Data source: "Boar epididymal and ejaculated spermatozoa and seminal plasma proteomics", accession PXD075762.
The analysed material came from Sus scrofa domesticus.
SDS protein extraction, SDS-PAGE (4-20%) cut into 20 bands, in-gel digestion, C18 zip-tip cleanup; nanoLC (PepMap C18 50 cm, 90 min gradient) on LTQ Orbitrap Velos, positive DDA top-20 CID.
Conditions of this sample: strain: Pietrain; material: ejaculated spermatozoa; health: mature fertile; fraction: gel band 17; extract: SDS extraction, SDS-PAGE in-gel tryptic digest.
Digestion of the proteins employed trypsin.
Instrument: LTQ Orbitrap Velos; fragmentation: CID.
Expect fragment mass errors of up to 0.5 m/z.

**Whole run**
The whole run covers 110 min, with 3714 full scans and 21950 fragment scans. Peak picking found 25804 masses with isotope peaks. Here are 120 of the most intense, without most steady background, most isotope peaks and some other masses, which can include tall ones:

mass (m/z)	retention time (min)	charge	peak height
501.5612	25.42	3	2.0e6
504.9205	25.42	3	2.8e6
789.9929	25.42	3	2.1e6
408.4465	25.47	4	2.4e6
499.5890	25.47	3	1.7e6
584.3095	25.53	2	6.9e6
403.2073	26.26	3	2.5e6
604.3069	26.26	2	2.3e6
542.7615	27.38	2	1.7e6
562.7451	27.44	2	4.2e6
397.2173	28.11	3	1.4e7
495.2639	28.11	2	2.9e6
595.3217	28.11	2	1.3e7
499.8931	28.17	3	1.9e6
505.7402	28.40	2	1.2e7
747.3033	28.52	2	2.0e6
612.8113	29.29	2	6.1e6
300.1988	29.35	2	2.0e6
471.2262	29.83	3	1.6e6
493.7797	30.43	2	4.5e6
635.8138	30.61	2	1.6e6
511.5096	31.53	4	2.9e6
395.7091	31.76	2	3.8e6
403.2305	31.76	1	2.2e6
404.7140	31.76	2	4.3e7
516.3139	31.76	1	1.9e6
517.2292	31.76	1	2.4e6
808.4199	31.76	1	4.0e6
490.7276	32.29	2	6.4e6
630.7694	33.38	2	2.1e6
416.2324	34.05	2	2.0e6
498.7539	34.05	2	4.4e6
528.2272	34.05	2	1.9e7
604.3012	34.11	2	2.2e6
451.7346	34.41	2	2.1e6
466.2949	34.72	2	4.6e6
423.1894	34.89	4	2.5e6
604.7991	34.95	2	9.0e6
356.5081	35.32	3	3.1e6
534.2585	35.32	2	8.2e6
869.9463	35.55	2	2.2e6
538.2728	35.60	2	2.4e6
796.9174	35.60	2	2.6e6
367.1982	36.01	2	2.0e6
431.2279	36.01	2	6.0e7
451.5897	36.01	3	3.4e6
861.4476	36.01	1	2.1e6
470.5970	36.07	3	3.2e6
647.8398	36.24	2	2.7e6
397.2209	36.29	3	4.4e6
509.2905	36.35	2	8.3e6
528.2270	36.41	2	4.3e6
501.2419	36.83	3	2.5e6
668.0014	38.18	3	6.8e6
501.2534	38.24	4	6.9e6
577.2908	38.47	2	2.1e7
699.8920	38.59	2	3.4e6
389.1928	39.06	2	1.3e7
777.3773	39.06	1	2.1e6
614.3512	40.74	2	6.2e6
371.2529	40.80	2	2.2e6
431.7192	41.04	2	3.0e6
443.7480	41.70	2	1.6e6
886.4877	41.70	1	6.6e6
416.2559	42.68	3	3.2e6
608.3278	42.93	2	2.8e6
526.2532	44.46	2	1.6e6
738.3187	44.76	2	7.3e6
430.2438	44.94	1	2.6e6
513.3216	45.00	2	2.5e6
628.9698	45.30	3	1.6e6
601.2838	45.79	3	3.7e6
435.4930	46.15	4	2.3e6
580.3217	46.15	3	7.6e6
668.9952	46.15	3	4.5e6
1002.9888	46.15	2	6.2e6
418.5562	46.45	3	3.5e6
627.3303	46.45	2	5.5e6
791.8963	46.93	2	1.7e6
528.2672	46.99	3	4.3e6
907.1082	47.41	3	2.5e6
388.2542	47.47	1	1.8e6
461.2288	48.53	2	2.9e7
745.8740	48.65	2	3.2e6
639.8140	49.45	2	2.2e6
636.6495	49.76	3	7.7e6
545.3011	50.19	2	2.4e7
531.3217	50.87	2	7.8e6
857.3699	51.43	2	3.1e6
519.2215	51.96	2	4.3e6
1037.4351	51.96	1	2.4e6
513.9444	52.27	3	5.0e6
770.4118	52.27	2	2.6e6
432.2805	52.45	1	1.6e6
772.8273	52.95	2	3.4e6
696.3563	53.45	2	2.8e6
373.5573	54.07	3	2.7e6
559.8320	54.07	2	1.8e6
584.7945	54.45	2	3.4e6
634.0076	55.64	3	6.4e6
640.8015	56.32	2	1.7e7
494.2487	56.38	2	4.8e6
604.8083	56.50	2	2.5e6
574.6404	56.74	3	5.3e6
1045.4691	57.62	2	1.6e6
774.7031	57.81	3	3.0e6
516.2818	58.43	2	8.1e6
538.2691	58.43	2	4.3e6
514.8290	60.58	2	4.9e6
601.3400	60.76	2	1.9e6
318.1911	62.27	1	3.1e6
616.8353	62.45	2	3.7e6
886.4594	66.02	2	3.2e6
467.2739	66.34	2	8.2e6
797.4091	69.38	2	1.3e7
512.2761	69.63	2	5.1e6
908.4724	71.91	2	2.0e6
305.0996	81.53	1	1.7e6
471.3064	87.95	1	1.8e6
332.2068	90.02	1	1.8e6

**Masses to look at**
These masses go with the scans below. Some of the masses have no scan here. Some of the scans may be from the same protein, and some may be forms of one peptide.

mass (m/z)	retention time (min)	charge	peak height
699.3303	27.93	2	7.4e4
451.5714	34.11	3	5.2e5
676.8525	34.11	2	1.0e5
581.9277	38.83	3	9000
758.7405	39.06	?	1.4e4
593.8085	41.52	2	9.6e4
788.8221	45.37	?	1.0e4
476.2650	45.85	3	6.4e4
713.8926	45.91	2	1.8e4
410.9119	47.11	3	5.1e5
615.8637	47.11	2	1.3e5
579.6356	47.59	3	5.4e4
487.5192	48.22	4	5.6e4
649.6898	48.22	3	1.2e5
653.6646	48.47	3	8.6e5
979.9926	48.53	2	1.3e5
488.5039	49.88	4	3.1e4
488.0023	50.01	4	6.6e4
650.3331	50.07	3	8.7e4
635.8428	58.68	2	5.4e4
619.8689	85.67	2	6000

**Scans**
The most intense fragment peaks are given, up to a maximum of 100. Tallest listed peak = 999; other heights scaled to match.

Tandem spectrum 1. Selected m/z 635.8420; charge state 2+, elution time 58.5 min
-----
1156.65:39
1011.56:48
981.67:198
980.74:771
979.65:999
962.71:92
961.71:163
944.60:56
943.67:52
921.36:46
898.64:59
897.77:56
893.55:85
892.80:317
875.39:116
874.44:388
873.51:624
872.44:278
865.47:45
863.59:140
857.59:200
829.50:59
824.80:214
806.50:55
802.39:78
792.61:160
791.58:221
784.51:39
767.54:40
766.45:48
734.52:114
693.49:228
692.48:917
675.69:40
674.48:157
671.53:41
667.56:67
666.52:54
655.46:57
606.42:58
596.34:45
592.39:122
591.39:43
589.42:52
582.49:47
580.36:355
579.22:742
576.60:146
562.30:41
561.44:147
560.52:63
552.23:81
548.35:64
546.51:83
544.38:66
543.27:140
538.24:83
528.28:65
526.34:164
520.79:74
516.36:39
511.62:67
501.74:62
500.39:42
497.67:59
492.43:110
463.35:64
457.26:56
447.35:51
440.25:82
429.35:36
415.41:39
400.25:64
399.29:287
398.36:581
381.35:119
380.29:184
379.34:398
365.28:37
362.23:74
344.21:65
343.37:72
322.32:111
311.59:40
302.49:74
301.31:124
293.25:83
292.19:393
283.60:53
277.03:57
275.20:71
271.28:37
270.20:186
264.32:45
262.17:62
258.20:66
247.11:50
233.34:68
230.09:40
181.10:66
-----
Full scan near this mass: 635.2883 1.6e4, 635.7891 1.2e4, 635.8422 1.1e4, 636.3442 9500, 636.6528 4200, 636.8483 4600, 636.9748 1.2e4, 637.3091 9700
Annotation: 264.32 -> a2, 275.20 -> b2-NH3, 292.19 -> b2, 322.32 -> y2, 379.34 -> y3, 463.35 -> b4-NH3, 492.43 -> y4, 561.44 -> y5-H2O or b5-H2O, 674.48 -> b6-H2O or y6-H2O, 692.48 -> y6, 693.49 -> y6 iso1, 791.58 -> y7, 892.80 -> y8, 961.71 -> y9-H2O, 962.71 -> y9-H2O iso1, 979.65 -> y9, 980.74 -> y9 iso1
Peptide: YQSTVISLGFR (0.99)

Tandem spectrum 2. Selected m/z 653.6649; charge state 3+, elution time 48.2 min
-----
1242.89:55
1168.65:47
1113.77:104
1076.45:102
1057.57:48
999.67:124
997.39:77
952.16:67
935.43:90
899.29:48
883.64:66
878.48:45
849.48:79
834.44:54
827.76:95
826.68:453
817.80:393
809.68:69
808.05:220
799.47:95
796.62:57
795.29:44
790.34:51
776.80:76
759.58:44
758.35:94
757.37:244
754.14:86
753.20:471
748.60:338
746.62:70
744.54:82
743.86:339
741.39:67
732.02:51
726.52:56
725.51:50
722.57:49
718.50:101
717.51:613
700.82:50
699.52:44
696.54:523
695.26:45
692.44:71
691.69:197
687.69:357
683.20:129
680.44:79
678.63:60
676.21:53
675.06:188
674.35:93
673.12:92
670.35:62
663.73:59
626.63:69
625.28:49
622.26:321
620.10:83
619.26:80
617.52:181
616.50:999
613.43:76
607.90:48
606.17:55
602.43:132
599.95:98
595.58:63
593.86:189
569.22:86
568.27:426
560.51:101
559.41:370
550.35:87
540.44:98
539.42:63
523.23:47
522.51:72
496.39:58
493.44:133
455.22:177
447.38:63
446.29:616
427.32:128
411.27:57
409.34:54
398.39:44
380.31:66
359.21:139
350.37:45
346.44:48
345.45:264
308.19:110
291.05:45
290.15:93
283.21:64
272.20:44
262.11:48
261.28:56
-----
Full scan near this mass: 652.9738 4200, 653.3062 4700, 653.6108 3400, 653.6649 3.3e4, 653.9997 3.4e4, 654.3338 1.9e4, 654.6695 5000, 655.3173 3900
Annotation: 290.15 -> b3-H2O, 308.19 -> b3, 446.29 -> y4, 447.38 -> y4 iso1, 455.22 -> b4, 550.35 -> b5-H2O, 559.41 -> y5, 560.51 -> y5 iso1, 568.27 -> b5, 569.22 -> b5 iso1, 602.43 -> y11 2+, 616.50 -> y6, 617.52 -> y6 iso1, 622.26 -> b11 2+, 696.54 -> y13 2+, 699.52 -> y7-H2O, 700.82 -> b13 2+, 717.51 -> y7, 718.50 -> y7 iso1, 748.60 -> b14-H2O 2+, 753.20 -> y14 2+, 757.37 -> b14 2+, 808.05 -> b15 2+, 826.68 -> y15 2+, 999.67 -> b9, 1057.57 -> y10-H2O
Peptide: GSYFITSKDNETGITGIR (0.99)

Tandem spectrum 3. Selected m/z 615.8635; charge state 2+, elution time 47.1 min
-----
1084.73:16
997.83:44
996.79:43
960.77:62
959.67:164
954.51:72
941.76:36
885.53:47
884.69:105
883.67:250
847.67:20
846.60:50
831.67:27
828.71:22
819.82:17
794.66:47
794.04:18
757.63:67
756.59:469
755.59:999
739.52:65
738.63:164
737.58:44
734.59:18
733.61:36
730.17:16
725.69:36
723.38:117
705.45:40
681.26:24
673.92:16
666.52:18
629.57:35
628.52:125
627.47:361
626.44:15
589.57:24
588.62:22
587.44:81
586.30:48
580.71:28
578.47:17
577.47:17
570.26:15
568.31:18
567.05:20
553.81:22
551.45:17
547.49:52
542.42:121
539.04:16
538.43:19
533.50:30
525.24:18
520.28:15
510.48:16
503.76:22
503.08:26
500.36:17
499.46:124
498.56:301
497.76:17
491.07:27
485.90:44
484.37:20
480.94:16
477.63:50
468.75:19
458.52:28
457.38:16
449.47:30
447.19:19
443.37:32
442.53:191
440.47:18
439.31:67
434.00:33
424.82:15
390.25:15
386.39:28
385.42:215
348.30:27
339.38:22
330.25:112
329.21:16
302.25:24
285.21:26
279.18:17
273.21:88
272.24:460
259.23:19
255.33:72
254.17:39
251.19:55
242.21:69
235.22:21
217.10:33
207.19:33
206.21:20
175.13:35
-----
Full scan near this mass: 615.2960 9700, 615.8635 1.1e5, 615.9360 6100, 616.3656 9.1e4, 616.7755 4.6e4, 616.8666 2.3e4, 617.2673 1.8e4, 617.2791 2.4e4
Annotation: 207.19 -> a2, 235.22 -> b2, 255.33 -> y2-NH3, 272.24 -> y2, 330.25 -> b3-H2O, 348.30 -> b3, 385.42 -> y3, 386.39 -> y3 iso1, 442.53 -> y7 2+, 458.52 -> b4-H2O, 498.56 -> y4, 499.46 -> y4 iso1, 542.42 -> y9 2+, 587.44 -> b5-NH3, 588.62 -> b5-NH3 iso1, 627.47 -> y5, 628.52 -> y5 iso1, 733.61 -> b6, 734.59 -> b6 iso1, 737.58 -> y6-H2O, 738.63 -> y6-NH3, 739.52 -> y6-NH3 iso1, 755.59 -> y6, 756.59 -> y6 iso1, 846.60 -> b7, 847.67 -> b7 iso1, 883.67 -> y7, 884.69 -> y7 iso1, 941.76 -> b8-H2O, 959.67 -> b8, 960.77 -> b8 iso1, 996.79 -> y8
Peptide: FSLKQELIPR (0.99)

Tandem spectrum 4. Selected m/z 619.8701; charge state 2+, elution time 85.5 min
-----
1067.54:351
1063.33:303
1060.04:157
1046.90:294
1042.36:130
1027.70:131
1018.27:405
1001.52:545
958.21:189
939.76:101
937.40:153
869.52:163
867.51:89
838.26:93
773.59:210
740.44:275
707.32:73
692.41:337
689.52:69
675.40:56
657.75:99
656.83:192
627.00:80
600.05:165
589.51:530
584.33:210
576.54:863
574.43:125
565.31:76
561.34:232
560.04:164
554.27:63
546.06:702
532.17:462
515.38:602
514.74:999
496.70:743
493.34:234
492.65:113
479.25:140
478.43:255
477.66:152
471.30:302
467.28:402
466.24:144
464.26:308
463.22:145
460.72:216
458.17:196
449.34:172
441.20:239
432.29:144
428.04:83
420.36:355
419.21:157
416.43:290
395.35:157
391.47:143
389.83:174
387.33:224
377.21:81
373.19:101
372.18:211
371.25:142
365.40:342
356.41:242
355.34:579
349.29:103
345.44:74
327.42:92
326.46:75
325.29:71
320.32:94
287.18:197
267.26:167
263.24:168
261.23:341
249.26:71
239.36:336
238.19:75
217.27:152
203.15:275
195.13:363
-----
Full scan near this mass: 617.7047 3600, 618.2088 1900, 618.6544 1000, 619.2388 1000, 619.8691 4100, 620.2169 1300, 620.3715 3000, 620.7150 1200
Annotation: no ion series assigned
Peptide: no peptide assigned

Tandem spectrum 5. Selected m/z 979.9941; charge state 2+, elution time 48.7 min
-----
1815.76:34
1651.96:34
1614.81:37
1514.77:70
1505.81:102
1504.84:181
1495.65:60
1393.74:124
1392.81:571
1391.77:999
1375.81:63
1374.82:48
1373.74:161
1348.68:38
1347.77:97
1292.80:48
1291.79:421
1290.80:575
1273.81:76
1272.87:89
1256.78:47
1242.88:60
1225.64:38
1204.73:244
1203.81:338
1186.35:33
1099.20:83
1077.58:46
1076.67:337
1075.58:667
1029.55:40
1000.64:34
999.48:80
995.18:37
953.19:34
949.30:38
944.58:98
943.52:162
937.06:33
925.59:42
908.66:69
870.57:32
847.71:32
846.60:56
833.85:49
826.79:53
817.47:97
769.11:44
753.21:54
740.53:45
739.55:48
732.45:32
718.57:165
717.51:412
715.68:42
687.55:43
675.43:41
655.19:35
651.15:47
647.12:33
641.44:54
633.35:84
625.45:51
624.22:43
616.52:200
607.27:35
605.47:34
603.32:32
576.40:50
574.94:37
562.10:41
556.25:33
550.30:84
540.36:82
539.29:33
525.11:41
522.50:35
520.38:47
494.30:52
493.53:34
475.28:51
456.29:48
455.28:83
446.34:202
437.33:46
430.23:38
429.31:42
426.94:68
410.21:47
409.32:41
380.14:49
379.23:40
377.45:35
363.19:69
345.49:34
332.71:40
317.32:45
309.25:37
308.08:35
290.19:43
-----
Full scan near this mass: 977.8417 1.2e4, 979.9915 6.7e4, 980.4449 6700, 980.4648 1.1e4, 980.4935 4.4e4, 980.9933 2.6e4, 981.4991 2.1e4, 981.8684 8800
The same neutral mass as scan 2, at another charge. Shared peaks include scan 2's b3, b4, b9, y4, y6 and y7.
Annotation: 290.19 -> b3-H2O, 308.08 -> b3, 429.31 -> y4-NH3, 437.33 -> b4-H2O, 446.34 -> y4, 455.28 -> b4, 540.36 -> a5, 550.30 -> b5-H2O, 616.52 -> y6, 641.44 -> a6, 717.51 -> y7, 718.57 -> y7 iso1, 817.47 -> y15-H2O 2+, 846.60 -> y8, 847.71 -> y8 iso1, 943.52 -> y9-NH3, 944.58 -> y9-NH3 iso1, 999.48 -> b9, 1000.64 -> b9 iso1, 1075.58 -> y10, 1076.67 -> y10 iso1, 1203.81 -> y11, 1204.73 -> y11 iso1, 1225.64 -> b11-NH3, 1290.80 -> y12, 1291.79 -> y12 iso1, 1373.74 -> y13-H2O, 1391.77 -> y13, 1392.81 -> y13 iso1, 1504.84 -> y14, 1505.81 -> y14 iso1, 1614.81 -> b15, 1651.96 -> y15
Peptide: GSYFITSKDNETGITGIR (0.99)

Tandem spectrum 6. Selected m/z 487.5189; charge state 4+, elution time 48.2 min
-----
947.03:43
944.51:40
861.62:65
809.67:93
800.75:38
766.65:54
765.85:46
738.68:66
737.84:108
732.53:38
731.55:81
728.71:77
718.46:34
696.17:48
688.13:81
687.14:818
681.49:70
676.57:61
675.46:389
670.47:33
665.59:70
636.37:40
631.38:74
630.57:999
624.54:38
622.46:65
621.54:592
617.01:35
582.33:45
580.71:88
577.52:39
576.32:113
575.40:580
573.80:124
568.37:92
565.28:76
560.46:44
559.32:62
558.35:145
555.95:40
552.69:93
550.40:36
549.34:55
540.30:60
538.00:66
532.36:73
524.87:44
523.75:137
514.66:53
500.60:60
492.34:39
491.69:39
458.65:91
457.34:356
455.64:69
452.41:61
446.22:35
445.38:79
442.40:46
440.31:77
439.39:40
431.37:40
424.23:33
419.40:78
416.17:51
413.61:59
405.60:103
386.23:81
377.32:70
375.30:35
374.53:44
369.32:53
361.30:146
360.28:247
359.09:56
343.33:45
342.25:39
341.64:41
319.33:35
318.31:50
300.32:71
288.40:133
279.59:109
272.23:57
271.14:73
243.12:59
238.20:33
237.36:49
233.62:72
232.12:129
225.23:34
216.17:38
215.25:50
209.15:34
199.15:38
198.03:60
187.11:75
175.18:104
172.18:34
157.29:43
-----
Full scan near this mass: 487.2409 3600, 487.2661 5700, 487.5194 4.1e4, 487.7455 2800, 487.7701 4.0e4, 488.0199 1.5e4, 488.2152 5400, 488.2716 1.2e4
Annotation: 175.18 -> y1, 232.12 -> y2, 288.40 -> y5 2+, 360.28 -> y3, 405.60 -> b6 2+, 458.65 -> b11 3+, 523.75 -> b8 2+, 558.35 -> y5-NH3, 559.32 -> y5-NH3 iso1, 568.37 -> b4, 573.80 -> b9 2+, 575.40 -> y5, 576.32 -> y5 iso1, 621.54 -> b10-H2O 2+, 630.57 -> b10 2+, 670.47 -> y6-H2O, 687.14 -> b11 2+, 737.84 -> b12 2+
Peptide: YRTFLQHVTLITNQGR (0.99)

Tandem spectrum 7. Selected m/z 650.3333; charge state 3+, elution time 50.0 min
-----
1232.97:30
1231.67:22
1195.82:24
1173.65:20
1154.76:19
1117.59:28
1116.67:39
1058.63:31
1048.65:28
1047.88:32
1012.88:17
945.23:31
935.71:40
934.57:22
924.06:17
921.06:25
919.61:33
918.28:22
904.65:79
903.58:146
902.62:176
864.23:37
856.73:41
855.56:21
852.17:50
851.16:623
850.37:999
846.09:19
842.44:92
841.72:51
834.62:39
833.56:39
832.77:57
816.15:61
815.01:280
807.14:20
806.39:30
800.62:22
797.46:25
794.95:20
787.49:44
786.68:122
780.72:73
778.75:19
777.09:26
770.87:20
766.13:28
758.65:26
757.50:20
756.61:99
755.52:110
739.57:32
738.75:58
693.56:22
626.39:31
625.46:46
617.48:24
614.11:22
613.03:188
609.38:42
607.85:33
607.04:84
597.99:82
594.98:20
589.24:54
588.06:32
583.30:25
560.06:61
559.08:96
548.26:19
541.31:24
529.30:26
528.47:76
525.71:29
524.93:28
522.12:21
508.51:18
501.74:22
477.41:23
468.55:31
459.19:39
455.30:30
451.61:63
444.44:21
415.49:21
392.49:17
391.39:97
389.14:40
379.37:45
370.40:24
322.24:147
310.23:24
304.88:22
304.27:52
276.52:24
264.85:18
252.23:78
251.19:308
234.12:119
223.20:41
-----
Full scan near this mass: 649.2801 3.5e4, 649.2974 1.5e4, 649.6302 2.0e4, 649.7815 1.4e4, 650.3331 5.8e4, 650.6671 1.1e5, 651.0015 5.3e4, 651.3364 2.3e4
Annotation: 251.19 -> b2, 322.24 -> b3, 379.37 -> b4, 391.39 -> y3, 392.49 -> y3 iso1, 528.47 -> y4, 529.30 -> y4 iso1, 559.08 -> y9 2+, 597.99 -> b11 2+, 613.03 -> y16 3+, 755.52 -> y6, 850.37 -> y15 2+, 902.62 -> y7, 934.57 -> b9, 1116.67 -> y9, 1117.59 -> y9 iso1, 1231.67 -> y10
Peptide: IHAGPLEDTLFLNHSER (0.99)

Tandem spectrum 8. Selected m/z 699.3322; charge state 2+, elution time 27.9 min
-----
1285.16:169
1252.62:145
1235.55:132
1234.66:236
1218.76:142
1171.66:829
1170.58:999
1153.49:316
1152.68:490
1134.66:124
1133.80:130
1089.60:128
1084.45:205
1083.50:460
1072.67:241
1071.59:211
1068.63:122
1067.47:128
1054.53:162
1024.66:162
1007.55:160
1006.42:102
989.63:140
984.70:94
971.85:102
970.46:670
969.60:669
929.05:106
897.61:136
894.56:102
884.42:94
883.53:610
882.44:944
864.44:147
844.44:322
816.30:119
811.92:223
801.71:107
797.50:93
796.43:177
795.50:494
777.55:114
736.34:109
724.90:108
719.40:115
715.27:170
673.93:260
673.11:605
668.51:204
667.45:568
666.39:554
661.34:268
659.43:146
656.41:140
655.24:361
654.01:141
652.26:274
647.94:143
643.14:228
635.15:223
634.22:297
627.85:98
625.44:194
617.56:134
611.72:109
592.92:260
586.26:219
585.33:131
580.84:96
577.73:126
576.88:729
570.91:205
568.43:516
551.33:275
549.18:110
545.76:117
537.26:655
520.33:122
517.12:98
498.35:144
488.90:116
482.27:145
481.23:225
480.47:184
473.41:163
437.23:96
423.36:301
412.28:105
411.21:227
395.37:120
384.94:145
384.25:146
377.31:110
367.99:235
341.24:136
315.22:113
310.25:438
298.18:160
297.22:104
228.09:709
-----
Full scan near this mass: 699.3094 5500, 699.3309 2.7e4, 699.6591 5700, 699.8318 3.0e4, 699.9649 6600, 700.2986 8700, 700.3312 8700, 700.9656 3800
Annotation: 228.09 -> b2, 297.22 -> b3-H2O, 298.18 -> b3-NH3, 310.25 -> y2, 315.22 -> b3, 411.21 -> b4-H2O, 423.36 -> y3, 498.35 -> b5-H2O, 520.33 -> y4-NH3, 537.26 -> y4, 585.33 -> b6-H2O, 586.26 -> b6-NH3, 666.39 -> y5, 795.50 -> y6, 796.43 -> y6 iso1, 864.44 -> y7-H2O, 882.44 -> y7, 883.53 -> y7 iso1, 969.60 -> y8, 1083.50 -> y9, 1084.45 -> y9 iso1, 1170.58 -> y10, 1171.66 -> y10 iso1
Peptide: LNSNSSEENLYK (0.99)

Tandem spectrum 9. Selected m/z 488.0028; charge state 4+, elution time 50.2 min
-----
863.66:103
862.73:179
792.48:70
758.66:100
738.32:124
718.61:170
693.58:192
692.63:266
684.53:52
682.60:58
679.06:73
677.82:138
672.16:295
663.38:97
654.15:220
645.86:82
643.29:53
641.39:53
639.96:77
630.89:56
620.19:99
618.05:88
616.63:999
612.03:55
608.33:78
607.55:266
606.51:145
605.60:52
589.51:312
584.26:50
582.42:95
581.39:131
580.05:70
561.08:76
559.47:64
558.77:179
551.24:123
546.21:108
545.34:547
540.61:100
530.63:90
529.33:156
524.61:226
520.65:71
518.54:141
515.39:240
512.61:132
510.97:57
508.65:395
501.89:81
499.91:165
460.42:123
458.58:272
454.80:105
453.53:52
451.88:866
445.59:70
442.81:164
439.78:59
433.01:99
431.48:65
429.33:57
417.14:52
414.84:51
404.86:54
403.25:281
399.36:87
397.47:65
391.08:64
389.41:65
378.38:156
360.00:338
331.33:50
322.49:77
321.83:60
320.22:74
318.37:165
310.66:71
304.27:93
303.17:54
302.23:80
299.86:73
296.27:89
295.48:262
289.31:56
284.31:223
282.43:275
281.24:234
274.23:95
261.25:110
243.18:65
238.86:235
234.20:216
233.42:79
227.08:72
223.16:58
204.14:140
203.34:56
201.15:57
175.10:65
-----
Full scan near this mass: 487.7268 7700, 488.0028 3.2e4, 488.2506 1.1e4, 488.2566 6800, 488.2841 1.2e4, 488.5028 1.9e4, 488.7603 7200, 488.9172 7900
Annotation: 175.10 -> y1, 223.16 -> a2, 238.86 -> b5 2+, 304.27 -> y2 or b3-H2O, 360.00 -> b7 2+, 378.38 -> y6 2+, 391.08 -> y3, 451.88 -> y7 2+, 508.65 -> y8 2+, 524.61 -> b10 2+ or y13 3+, 558.77 -> y9 2+, 589.51 -> b6, 616.63 -> y10 2+, 738.32 -> y6-NH3
Peptide: IHAGPLEDTLFLNHSER (0.99)

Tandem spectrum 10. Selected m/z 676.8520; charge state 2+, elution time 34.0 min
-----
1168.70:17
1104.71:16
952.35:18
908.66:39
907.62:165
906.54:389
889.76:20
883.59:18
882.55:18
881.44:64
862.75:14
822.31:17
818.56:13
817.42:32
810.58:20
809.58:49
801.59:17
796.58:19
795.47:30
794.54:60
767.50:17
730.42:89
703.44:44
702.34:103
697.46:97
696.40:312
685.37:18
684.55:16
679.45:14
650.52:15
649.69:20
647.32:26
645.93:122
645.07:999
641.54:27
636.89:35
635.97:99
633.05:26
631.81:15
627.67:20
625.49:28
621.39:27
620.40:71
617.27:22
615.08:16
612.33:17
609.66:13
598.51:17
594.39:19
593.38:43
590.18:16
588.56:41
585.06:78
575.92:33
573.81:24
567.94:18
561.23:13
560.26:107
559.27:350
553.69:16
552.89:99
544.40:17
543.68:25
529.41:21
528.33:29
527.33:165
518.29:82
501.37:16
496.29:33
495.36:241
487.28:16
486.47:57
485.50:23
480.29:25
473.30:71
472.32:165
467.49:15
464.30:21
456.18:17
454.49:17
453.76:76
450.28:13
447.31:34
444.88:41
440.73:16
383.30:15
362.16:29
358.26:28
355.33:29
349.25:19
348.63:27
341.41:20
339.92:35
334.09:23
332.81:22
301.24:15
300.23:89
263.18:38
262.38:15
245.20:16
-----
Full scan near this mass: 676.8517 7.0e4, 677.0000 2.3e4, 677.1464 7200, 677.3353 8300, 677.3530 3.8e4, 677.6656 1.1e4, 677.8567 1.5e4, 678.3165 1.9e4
Annotation: 300.23 -> b3, 358.26 -> y3-NH3, 447.31 -> b4, 453.76 -> y8 2+, 472.32 -> y4, 473.30 -> y4 iso1, 518.29 -> y9-H2O 2+, 527.33 -> y9 2+, 559.27 -> y5, 560.26 -> y5 iso1, 620.40 -> y11 2+, 696.40 -> y6, 697.46 -> y6 iso1, 794.54 -> b7, 795.47 -> b7 iso1, 809.58 -> y7, 810.58 -> y7 iso1, 881.44 -> b8, 882.55 -> b8 iso1, 906.54 -> y8, 907.62 -> y8 iso1
Peptide: IADM[+15.9949]PLHSPLSR (0.99)

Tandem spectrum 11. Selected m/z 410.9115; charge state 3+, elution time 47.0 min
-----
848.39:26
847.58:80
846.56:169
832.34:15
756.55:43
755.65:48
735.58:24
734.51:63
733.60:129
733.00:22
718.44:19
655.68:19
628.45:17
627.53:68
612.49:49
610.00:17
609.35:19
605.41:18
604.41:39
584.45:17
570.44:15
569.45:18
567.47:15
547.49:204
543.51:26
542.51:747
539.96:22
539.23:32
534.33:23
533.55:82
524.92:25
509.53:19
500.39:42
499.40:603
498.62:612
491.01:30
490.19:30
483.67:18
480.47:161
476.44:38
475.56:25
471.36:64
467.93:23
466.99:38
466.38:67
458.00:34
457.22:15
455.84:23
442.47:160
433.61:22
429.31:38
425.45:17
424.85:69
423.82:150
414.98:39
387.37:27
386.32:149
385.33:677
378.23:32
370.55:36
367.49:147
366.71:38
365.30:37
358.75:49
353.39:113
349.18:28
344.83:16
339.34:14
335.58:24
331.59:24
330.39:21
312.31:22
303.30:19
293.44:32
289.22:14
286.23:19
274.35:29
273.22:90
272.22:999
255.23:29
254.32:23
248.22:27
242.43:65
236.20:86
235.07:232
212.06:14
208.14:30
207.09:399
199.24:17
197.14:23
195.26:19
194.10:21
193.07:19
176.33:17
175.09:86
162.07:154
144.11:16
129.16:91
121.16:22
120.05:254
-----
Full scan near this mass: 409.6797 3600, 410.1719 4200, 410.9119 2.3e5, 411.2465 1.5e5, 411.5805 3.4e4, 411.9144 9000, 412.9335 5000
Same neutral mass as scan 3, in a different charge state and at about the same time. Recurring here: scan 3's b6, b7, y2, y3, y5, y6, y7 2+ and y9 2+.
Annotation: 120.05 -> imm F, 175.09 -> y1, 207.09 -> a2, 235.07 -> b2, 272.22 -> y2, 367.49 -> b6 2+, 385.33 -> y3, 386.32 -> y3 iso1, 423.82 -> b7 2+, 442.47 -> y7 2+, 476.44 -> b4, 480.47 -> b8 2+ or y4-H2O, 498.62 -> y4 or y8 2+, 533.55 -> y9-H2O 2+, 542.51 -> y9 2+, 604.41 -> b5, 605.41 -> b5 iso1, 627.53 -> y5, 628.45 -> y5 iso1, 733.60 -> b6, 734.51 -> b6 iso1, 755.65 -> y6, 846.56 -> b7, 847.58 -> b7 iso1
Peptide: FSLKQELIPR (0.99)

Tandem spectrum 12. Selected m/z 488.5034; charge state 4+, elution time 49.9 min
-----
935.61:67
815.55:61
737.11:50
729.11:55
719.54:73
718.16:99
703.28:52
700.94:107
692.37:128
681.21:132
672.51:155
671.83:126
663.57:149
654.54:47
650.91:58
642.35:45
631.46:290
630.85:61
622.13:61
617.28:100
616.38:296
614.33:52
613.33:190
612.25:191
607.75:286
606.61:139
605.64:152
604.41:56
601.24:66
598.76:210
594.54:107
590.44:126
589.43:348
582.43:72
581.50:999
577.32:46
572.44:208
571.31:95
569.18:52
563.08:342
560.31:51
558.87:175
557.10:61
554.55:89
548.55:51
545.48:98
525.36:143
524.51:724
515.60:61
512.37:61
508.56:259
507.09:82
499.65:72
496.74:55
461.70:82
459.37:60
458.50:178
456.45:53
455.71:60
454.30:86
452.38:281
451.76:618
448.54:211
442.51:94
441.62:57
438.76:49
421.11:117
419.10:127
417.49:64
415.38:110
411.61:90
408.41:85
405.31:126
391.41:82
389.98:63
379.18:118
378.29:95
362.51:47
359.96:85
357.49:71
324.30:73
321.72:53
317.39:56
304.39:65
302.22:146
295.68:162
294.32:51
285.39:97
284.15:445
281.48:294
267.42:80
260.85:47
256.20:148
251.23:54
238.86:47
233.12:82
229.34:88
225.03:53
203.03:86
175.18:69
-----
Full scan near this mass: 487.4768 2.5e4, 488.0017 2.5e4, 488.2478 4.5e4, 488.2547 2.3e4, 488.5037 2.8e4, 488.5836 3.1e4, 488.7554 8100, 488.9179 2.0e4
Annotation: 175.18 -> y1, 233.12 -> b2-H2O, 251.23 -> b2, 359.96 -> b7 2+, 379.18 -> b4, 451.76 -> y7 2+, 508.56 -> y8 2+, 524.51 -> b10 2+ or y13 3+, 558.87 -> y9 2+, 571.31 -> b6-H2O, 589.43 -> b6, 590.44 -> b6 iso1, 616.38 -> y10 2+, 642.35 -> y5, 654.54 -> b12 2+, 681.21 -> y11 2+
Peptide: IHAGPLEDTLFLNHSER via the M+2 peak (0.99)

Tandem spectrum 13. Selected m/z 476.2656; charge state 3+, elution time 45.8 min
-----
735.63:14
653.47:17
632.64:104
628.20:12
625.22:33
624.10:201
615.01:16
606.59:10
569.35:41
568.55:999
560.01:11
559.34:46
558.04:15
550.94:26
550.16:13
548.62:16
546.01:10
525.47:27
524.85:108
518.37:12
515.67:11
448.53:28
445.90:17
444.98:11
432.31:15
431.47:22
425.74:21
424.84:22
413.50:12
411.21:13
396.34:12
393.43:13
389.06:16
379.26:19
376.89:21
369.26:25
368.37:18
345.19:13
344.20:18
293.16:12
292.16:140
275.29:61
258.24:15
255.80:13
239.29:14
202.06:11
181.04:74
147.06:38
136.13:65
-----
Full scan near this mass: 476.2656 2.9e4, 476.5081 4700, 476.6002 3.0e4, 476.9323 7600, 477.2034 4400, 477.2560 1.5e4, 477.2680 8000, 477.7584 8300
Annotation: 292.16 -> b2, 424.84 -> y7 2+, 524.85 -> y9 2+, 559.34 -> y10-H2O 2+, 568.55 -> y10 2+, 632.64 -> y11 2+
Peptide: YQSTVISLGFRR (0.95)

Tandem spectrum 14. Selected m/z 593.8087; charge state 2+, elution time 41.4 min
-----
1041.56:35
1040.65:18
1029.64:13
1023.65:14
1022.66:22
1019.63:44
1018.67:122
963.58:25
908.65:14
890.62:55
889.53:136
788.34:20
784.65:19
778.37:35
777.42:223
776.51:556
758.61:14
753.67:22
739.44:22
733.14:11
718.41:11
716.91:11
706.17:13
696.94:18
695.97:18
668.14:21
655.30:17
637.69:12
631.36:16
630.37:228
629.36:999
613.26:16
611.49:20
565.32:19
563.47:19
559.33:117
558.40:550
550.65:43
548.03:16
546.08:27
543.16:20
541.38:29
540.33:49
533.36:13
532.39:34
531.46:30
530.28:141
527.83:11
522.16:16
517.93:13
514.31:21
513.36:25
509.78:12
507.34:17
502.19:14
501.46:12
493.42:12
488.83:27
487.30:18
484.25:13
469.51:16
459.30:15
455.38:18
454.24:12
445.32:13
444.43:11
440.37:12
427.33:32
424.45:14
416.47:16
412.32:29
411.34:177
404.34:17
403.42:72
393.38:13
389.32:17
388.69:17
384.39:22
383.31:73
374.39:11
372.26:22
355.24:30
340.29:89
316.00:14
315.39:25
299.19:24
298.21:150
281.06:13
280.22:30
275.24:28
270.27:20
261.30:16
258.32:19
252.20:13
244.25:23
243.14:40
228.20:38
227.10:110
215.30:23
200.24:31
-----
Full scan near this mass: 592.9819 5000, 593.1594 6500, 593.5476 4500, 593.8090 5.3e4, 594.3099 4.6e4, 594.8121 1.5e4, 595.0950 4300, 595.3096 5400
Annotation: 275.24 -> y2, 280.22 -> b3-H2O, 298.21 -> b3, 315.39 -> y6 2+, 383.31 -> a4, 403.42 -> y4, 404.34 -> y4 iso1, 411.34 -> b4, 412.32 -> b4 iso1, 532.39 -> y5, 533.36 -> y5 iso1, 540.33 -> b5-H2O, 558.40 -> b5, 559.33 -> b5 iso1, 611.49 -> y6-H2O, 629.36 -> y6, 630.37 -> y6 iso1, 776.51 -> y7, 777.42 -> y7 iso1, 889.53 -> y8, 890.62 -> y8 iso1, 1018.67 -> y9, 1019.63 -> y9 iso1, 1022.66 -> b10-H2O
Peptide: APELFPEGAQK (0.99)

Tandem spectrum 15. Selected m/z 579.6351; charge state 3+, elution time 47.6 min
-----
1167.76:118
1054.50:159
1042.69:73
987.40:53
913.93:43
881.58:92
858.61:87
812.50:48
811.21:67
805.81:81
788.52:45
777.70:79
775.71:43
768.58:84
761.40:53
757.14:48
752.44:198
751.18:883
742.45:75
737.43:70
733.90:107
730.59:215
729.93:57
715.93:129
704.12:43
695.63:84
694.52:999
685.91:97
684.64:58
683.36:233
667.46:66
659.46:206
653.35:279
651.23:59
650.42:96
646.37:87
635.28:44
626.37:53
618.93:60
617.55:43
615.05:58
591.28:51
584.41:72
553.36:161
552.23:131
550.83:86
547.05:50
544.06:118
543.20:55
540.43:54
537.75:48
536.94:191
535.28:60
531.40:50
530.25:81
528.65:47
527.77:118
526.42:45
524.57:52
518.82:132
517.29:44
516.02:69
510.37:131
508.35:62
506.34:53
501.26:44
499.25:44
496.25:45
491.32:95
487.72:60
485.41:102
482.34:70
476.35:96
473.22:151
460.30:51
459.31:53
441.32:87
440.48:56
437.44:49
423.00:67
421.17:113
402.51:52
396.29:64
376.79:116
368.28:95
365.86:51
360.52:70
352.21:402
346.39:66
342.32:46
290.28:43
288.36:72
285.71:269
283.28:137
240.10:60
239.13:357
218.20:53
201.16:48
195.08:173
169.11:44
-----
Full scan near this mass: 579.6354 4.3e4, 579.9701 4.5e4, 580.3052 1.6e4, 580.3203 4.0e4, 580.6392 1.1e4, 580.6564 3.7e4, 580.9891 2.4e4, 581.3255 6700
Annotation: 285.71 -> y5 2+, 421.17 -> b4-NH3, 473.22 -> y4, 518.82 -> b10-H2O 2+, 527.77 -> b10 2+, 552.23 -> y5-H2O, 553.36 -> y5-NH3, 584.41 -> b11 2+, 650.42 -> y12 2+ or b6, 659.46 -> b13-H2O 2+, 683.36 -> y6, 737.43 -> b7, 812.50 -> y7, 1054.50 -> b10
Peptide: DNAHLVSSTELPANLR (0.99)

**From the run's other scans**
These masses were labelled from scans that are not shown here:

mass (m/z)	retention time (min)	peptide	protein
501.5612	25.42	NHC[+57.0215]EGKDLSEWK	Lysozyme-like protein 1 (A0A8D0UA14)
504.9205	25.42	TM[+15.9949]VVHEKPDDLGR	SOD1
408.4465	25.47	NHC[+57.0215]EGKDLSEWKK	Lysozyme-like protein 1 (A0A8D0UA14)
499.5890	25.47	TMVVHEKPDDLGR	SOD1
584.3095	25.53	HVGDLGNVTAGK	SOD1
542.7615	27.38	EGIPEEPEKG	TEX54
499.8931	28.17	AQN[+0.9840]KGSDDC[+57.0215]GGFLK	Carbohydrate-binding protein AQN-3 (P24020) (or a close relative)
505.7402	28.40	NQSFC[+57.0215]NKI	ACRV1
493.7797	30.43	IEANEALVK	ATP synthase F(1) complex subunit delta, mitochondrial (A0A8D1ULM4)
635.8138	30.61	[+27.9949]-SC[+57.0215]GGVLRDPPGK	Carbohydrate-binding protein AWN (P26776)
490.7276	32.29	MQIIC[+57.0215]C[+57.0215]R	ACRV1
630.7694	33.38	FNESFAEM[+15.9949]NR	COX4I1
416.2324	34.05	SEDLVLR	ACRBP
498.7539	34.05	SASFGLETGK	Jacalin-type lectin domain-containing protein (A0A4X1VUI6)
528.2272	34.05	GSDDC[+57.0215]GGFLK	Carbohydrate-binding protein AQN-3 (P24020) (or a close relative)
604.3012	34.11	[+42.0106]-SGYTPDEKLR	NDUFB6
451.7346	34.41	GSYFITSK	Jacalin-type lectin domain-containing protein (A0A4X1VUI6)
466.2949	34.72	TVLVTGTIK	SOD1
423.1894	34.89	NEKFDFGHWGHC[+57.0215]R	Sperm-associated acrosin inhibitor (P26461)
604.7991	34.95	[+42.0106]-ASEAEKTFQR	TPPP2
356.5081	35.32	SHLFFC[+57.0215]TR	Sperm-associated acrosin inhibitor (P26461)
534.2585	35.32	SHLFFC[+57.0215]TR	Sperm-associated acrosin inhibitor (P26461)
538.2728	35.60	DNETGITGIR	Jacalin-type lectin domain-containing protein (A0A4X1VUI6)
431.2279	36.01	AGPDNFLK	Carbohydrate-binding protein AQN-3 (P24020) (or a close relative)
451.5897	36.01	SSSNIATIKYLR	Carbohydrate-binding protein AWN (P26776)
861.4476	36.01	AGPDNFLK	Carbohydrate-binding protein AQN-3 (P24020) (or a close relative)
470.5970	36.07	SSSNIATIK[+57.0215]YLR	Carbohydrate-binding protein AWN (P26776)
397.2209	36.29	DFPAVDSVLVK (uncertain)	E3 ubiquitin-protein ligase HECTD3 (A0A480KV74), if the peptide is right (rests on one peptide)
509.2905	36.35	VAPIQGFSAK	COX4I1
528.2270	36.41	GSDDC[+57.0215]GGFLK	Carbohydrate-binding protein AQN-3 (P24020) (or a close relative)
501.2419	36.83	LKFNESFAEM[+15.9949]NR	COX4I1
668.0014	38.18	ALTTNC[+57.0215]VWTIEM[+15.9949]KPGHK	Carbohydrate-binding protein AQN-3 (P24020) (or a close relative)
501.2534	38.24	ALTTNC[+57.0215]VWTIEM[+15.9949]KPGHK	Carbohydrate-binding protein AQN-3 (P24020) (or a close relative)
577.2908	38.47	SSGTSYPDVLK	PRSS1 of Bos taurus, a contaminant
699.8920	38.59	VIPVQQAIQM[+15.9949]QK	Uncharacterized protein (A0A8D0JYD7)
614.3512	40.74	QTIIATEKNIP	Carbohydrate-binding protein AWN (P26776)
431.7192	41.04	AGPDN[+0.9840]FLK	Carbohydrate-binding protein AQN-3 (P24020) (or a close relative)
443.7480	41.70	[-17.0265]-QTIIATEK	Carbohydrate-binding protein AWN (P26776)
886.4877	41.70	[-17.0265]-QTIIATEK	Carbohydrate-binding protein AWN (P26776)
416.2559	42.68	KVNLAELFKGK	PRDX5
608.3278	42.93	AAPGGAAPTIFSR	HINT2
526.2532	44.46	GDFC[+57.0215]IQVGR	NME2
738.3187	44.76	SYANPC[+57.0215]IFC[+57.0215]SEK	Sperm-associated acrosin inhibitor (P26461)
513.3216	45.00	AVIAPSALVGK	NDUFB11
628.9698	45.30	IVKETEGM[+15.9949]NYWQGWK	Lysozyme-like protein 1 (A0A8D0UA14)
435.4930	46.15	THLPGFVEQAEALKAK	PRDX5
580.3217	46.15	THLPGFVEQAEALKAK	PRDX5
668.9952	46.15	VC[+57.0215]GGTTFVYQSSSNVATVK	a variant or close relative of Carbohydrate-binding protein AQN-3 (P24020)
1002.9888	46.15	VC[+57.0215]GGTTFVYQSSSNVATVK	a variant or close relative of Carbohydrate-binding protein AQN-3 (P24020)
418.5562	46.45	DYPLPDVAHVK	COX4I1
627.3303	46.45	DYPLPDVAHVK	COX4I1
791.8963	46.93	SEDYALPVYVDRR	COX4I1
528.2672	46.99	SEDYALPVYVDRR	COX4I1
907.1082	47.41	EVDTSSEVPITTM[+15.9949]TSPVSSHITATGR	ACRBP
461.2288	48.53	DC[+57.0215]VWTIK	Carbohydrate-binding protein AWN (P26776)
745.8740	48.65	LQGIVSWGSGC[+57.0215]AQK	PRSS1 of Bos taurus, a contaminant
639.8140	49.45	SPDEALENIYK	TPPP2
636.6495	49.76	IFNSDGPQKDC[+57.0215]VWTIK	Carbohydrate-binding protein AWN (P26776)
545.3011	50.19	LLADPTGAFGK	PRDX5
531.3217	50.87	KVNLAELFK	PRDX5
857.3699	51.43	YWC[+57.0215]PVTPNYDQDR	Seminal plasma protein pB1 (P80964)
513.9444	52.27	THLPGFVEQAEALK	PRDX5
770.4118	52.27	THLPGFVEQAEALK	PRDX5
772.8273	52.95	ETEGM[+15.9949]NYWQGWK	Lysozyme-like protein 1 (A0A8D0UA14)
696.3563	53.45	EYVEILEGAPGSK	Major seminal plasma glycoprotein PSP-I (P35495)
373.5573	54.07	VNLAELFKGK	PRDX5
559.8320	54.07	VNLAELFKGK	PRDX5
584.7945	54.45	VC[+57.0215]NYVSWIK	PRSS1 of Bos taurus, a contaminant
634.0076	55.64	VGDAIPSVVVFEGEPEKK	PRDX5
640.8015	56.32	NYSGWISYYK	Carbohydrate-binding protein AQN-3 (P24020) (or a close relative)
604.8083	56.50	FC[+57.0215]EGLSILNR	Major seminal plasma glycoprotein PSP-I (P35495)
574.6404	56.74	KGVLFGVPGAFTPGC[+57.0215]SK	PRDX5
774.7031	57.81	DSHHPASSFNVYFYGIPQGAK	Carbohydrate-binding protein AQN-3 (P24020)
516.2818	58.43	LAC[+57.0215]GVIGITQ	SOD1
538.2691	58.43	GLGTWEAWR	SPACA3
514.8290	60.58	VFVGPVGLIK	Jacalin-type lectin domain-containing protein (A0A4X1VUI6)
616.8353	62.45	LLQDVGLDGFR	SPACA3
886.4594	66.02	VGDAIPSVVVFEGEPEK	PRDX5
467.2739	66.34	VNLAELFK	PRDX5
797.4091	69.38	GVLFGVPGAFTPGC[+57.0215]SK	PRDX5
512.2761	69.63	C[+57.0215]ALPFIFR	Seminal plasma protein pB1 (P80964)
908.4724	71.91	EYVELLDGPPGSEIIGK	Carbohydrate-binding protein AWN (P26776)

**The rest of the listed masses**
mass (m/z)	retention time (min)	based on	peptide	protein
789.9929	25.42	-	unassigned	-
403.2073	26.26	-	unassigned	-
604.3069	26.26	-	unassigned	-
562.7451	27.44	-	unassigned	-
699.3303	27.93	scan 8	LNSNSSEENLYK	SPMIP10
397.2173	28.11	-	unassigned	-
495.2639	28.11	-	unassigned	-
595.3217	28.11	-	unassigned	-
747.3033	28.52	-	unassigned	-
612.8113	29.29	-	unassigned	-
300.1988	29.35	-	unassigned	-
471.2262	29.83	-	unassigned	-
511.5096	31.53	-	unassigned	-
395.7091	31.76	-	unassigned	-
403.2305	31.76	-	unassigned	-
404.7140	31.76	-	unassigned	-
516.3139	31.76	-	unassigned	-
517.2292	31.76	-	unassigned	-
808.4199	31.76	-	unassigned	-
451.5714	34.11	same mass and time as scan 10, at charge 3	IADM[+15.9949]PLHSPLSR	SPMIP10
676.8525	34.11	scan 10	IADM[+15.9949]PLHSPLSR	SPMIP10
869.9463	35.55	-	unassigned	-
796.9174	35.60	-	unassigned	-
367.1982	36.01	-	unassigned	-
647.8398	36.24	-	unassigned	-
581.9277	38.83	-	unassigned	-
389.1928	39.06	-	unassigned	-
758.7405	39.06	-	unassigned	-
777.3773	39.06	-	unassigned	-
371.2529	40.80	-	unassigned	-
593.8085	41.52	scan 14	APELFPEGAQK	Lipocalin/cytosolic fatty-acid binding domain-containing protein (A0A4X1SD78)
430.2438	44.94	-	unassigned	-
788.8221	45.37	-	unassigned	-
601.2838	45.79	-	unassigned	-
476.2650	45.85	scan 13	YQSTVISLGFRR	SPMIP10
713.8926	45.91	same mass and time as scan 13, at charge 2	YQSTVISLGFRR	SPMIP10
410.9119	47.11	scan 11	FSLKQELIPR	SPMIP10
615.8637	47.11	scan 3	FSLKQELIPR	SPMIP10
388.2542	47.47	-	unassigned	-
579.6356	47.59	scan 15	DNAHLVSSTELPANLR	Uncharacterized protein (A0A8D1VN51)
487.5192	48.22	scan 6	YRTFLQHVTLITNQGR	Jacalin-type lectin domain-containing protein (A0A4X1VUI6)
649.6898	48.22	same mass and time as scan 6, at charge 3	YRTFLQHVTLITNQGR	Jacalin-type lectin domain-containing protein (A0A4X1VUI6)
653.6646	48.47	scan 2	GSYFITSKDNETGITGIR	Jacalin-type lectin domain-containing protein (A0A4X1VUI6)
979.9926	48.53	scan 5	GSYFITSKDNETGITGIR	Jacalin-type lectin domain-containing protein (A0A4X1VUI6)
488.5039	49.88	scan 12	IHAGPLEDTLFLNHSER via the M+2 peak	SPMIP10
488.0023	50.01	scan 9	IHAGPLEDTLFLNHSER	SPMIP10
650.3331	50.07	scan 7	IHAGPLEDTLFLNHSER	SPMIP10
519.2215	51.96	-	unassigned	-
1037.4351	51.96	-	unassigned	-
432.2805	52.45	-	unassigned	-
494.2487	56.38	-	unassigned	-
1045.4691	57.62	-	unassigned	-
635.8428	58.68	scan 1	YQSTVISLGFR	SPMIP10
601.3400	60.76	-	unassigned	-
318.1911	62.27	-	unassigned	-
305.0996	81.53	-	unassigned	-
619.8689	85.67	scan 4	unassigned	-
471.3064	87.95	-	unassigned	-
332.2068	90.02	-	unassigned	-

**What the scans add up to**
- Scans 1, 3, 7, 8, 9, 10, 11, 12 and 13: 6 peptides of Testis expressed 43 (SPMIP10, A0A8D1APA3). These scans cover residues 23-34, 47-56, 81-97 and 117-140 of its 143 residues.
- Scans 2, 5 and 6: 2 peptides of Jacalin-type lectin domain-containing protein (A0A4X1VUI6). These scans cover residues 134-151 and 200-215 of its 274 residues.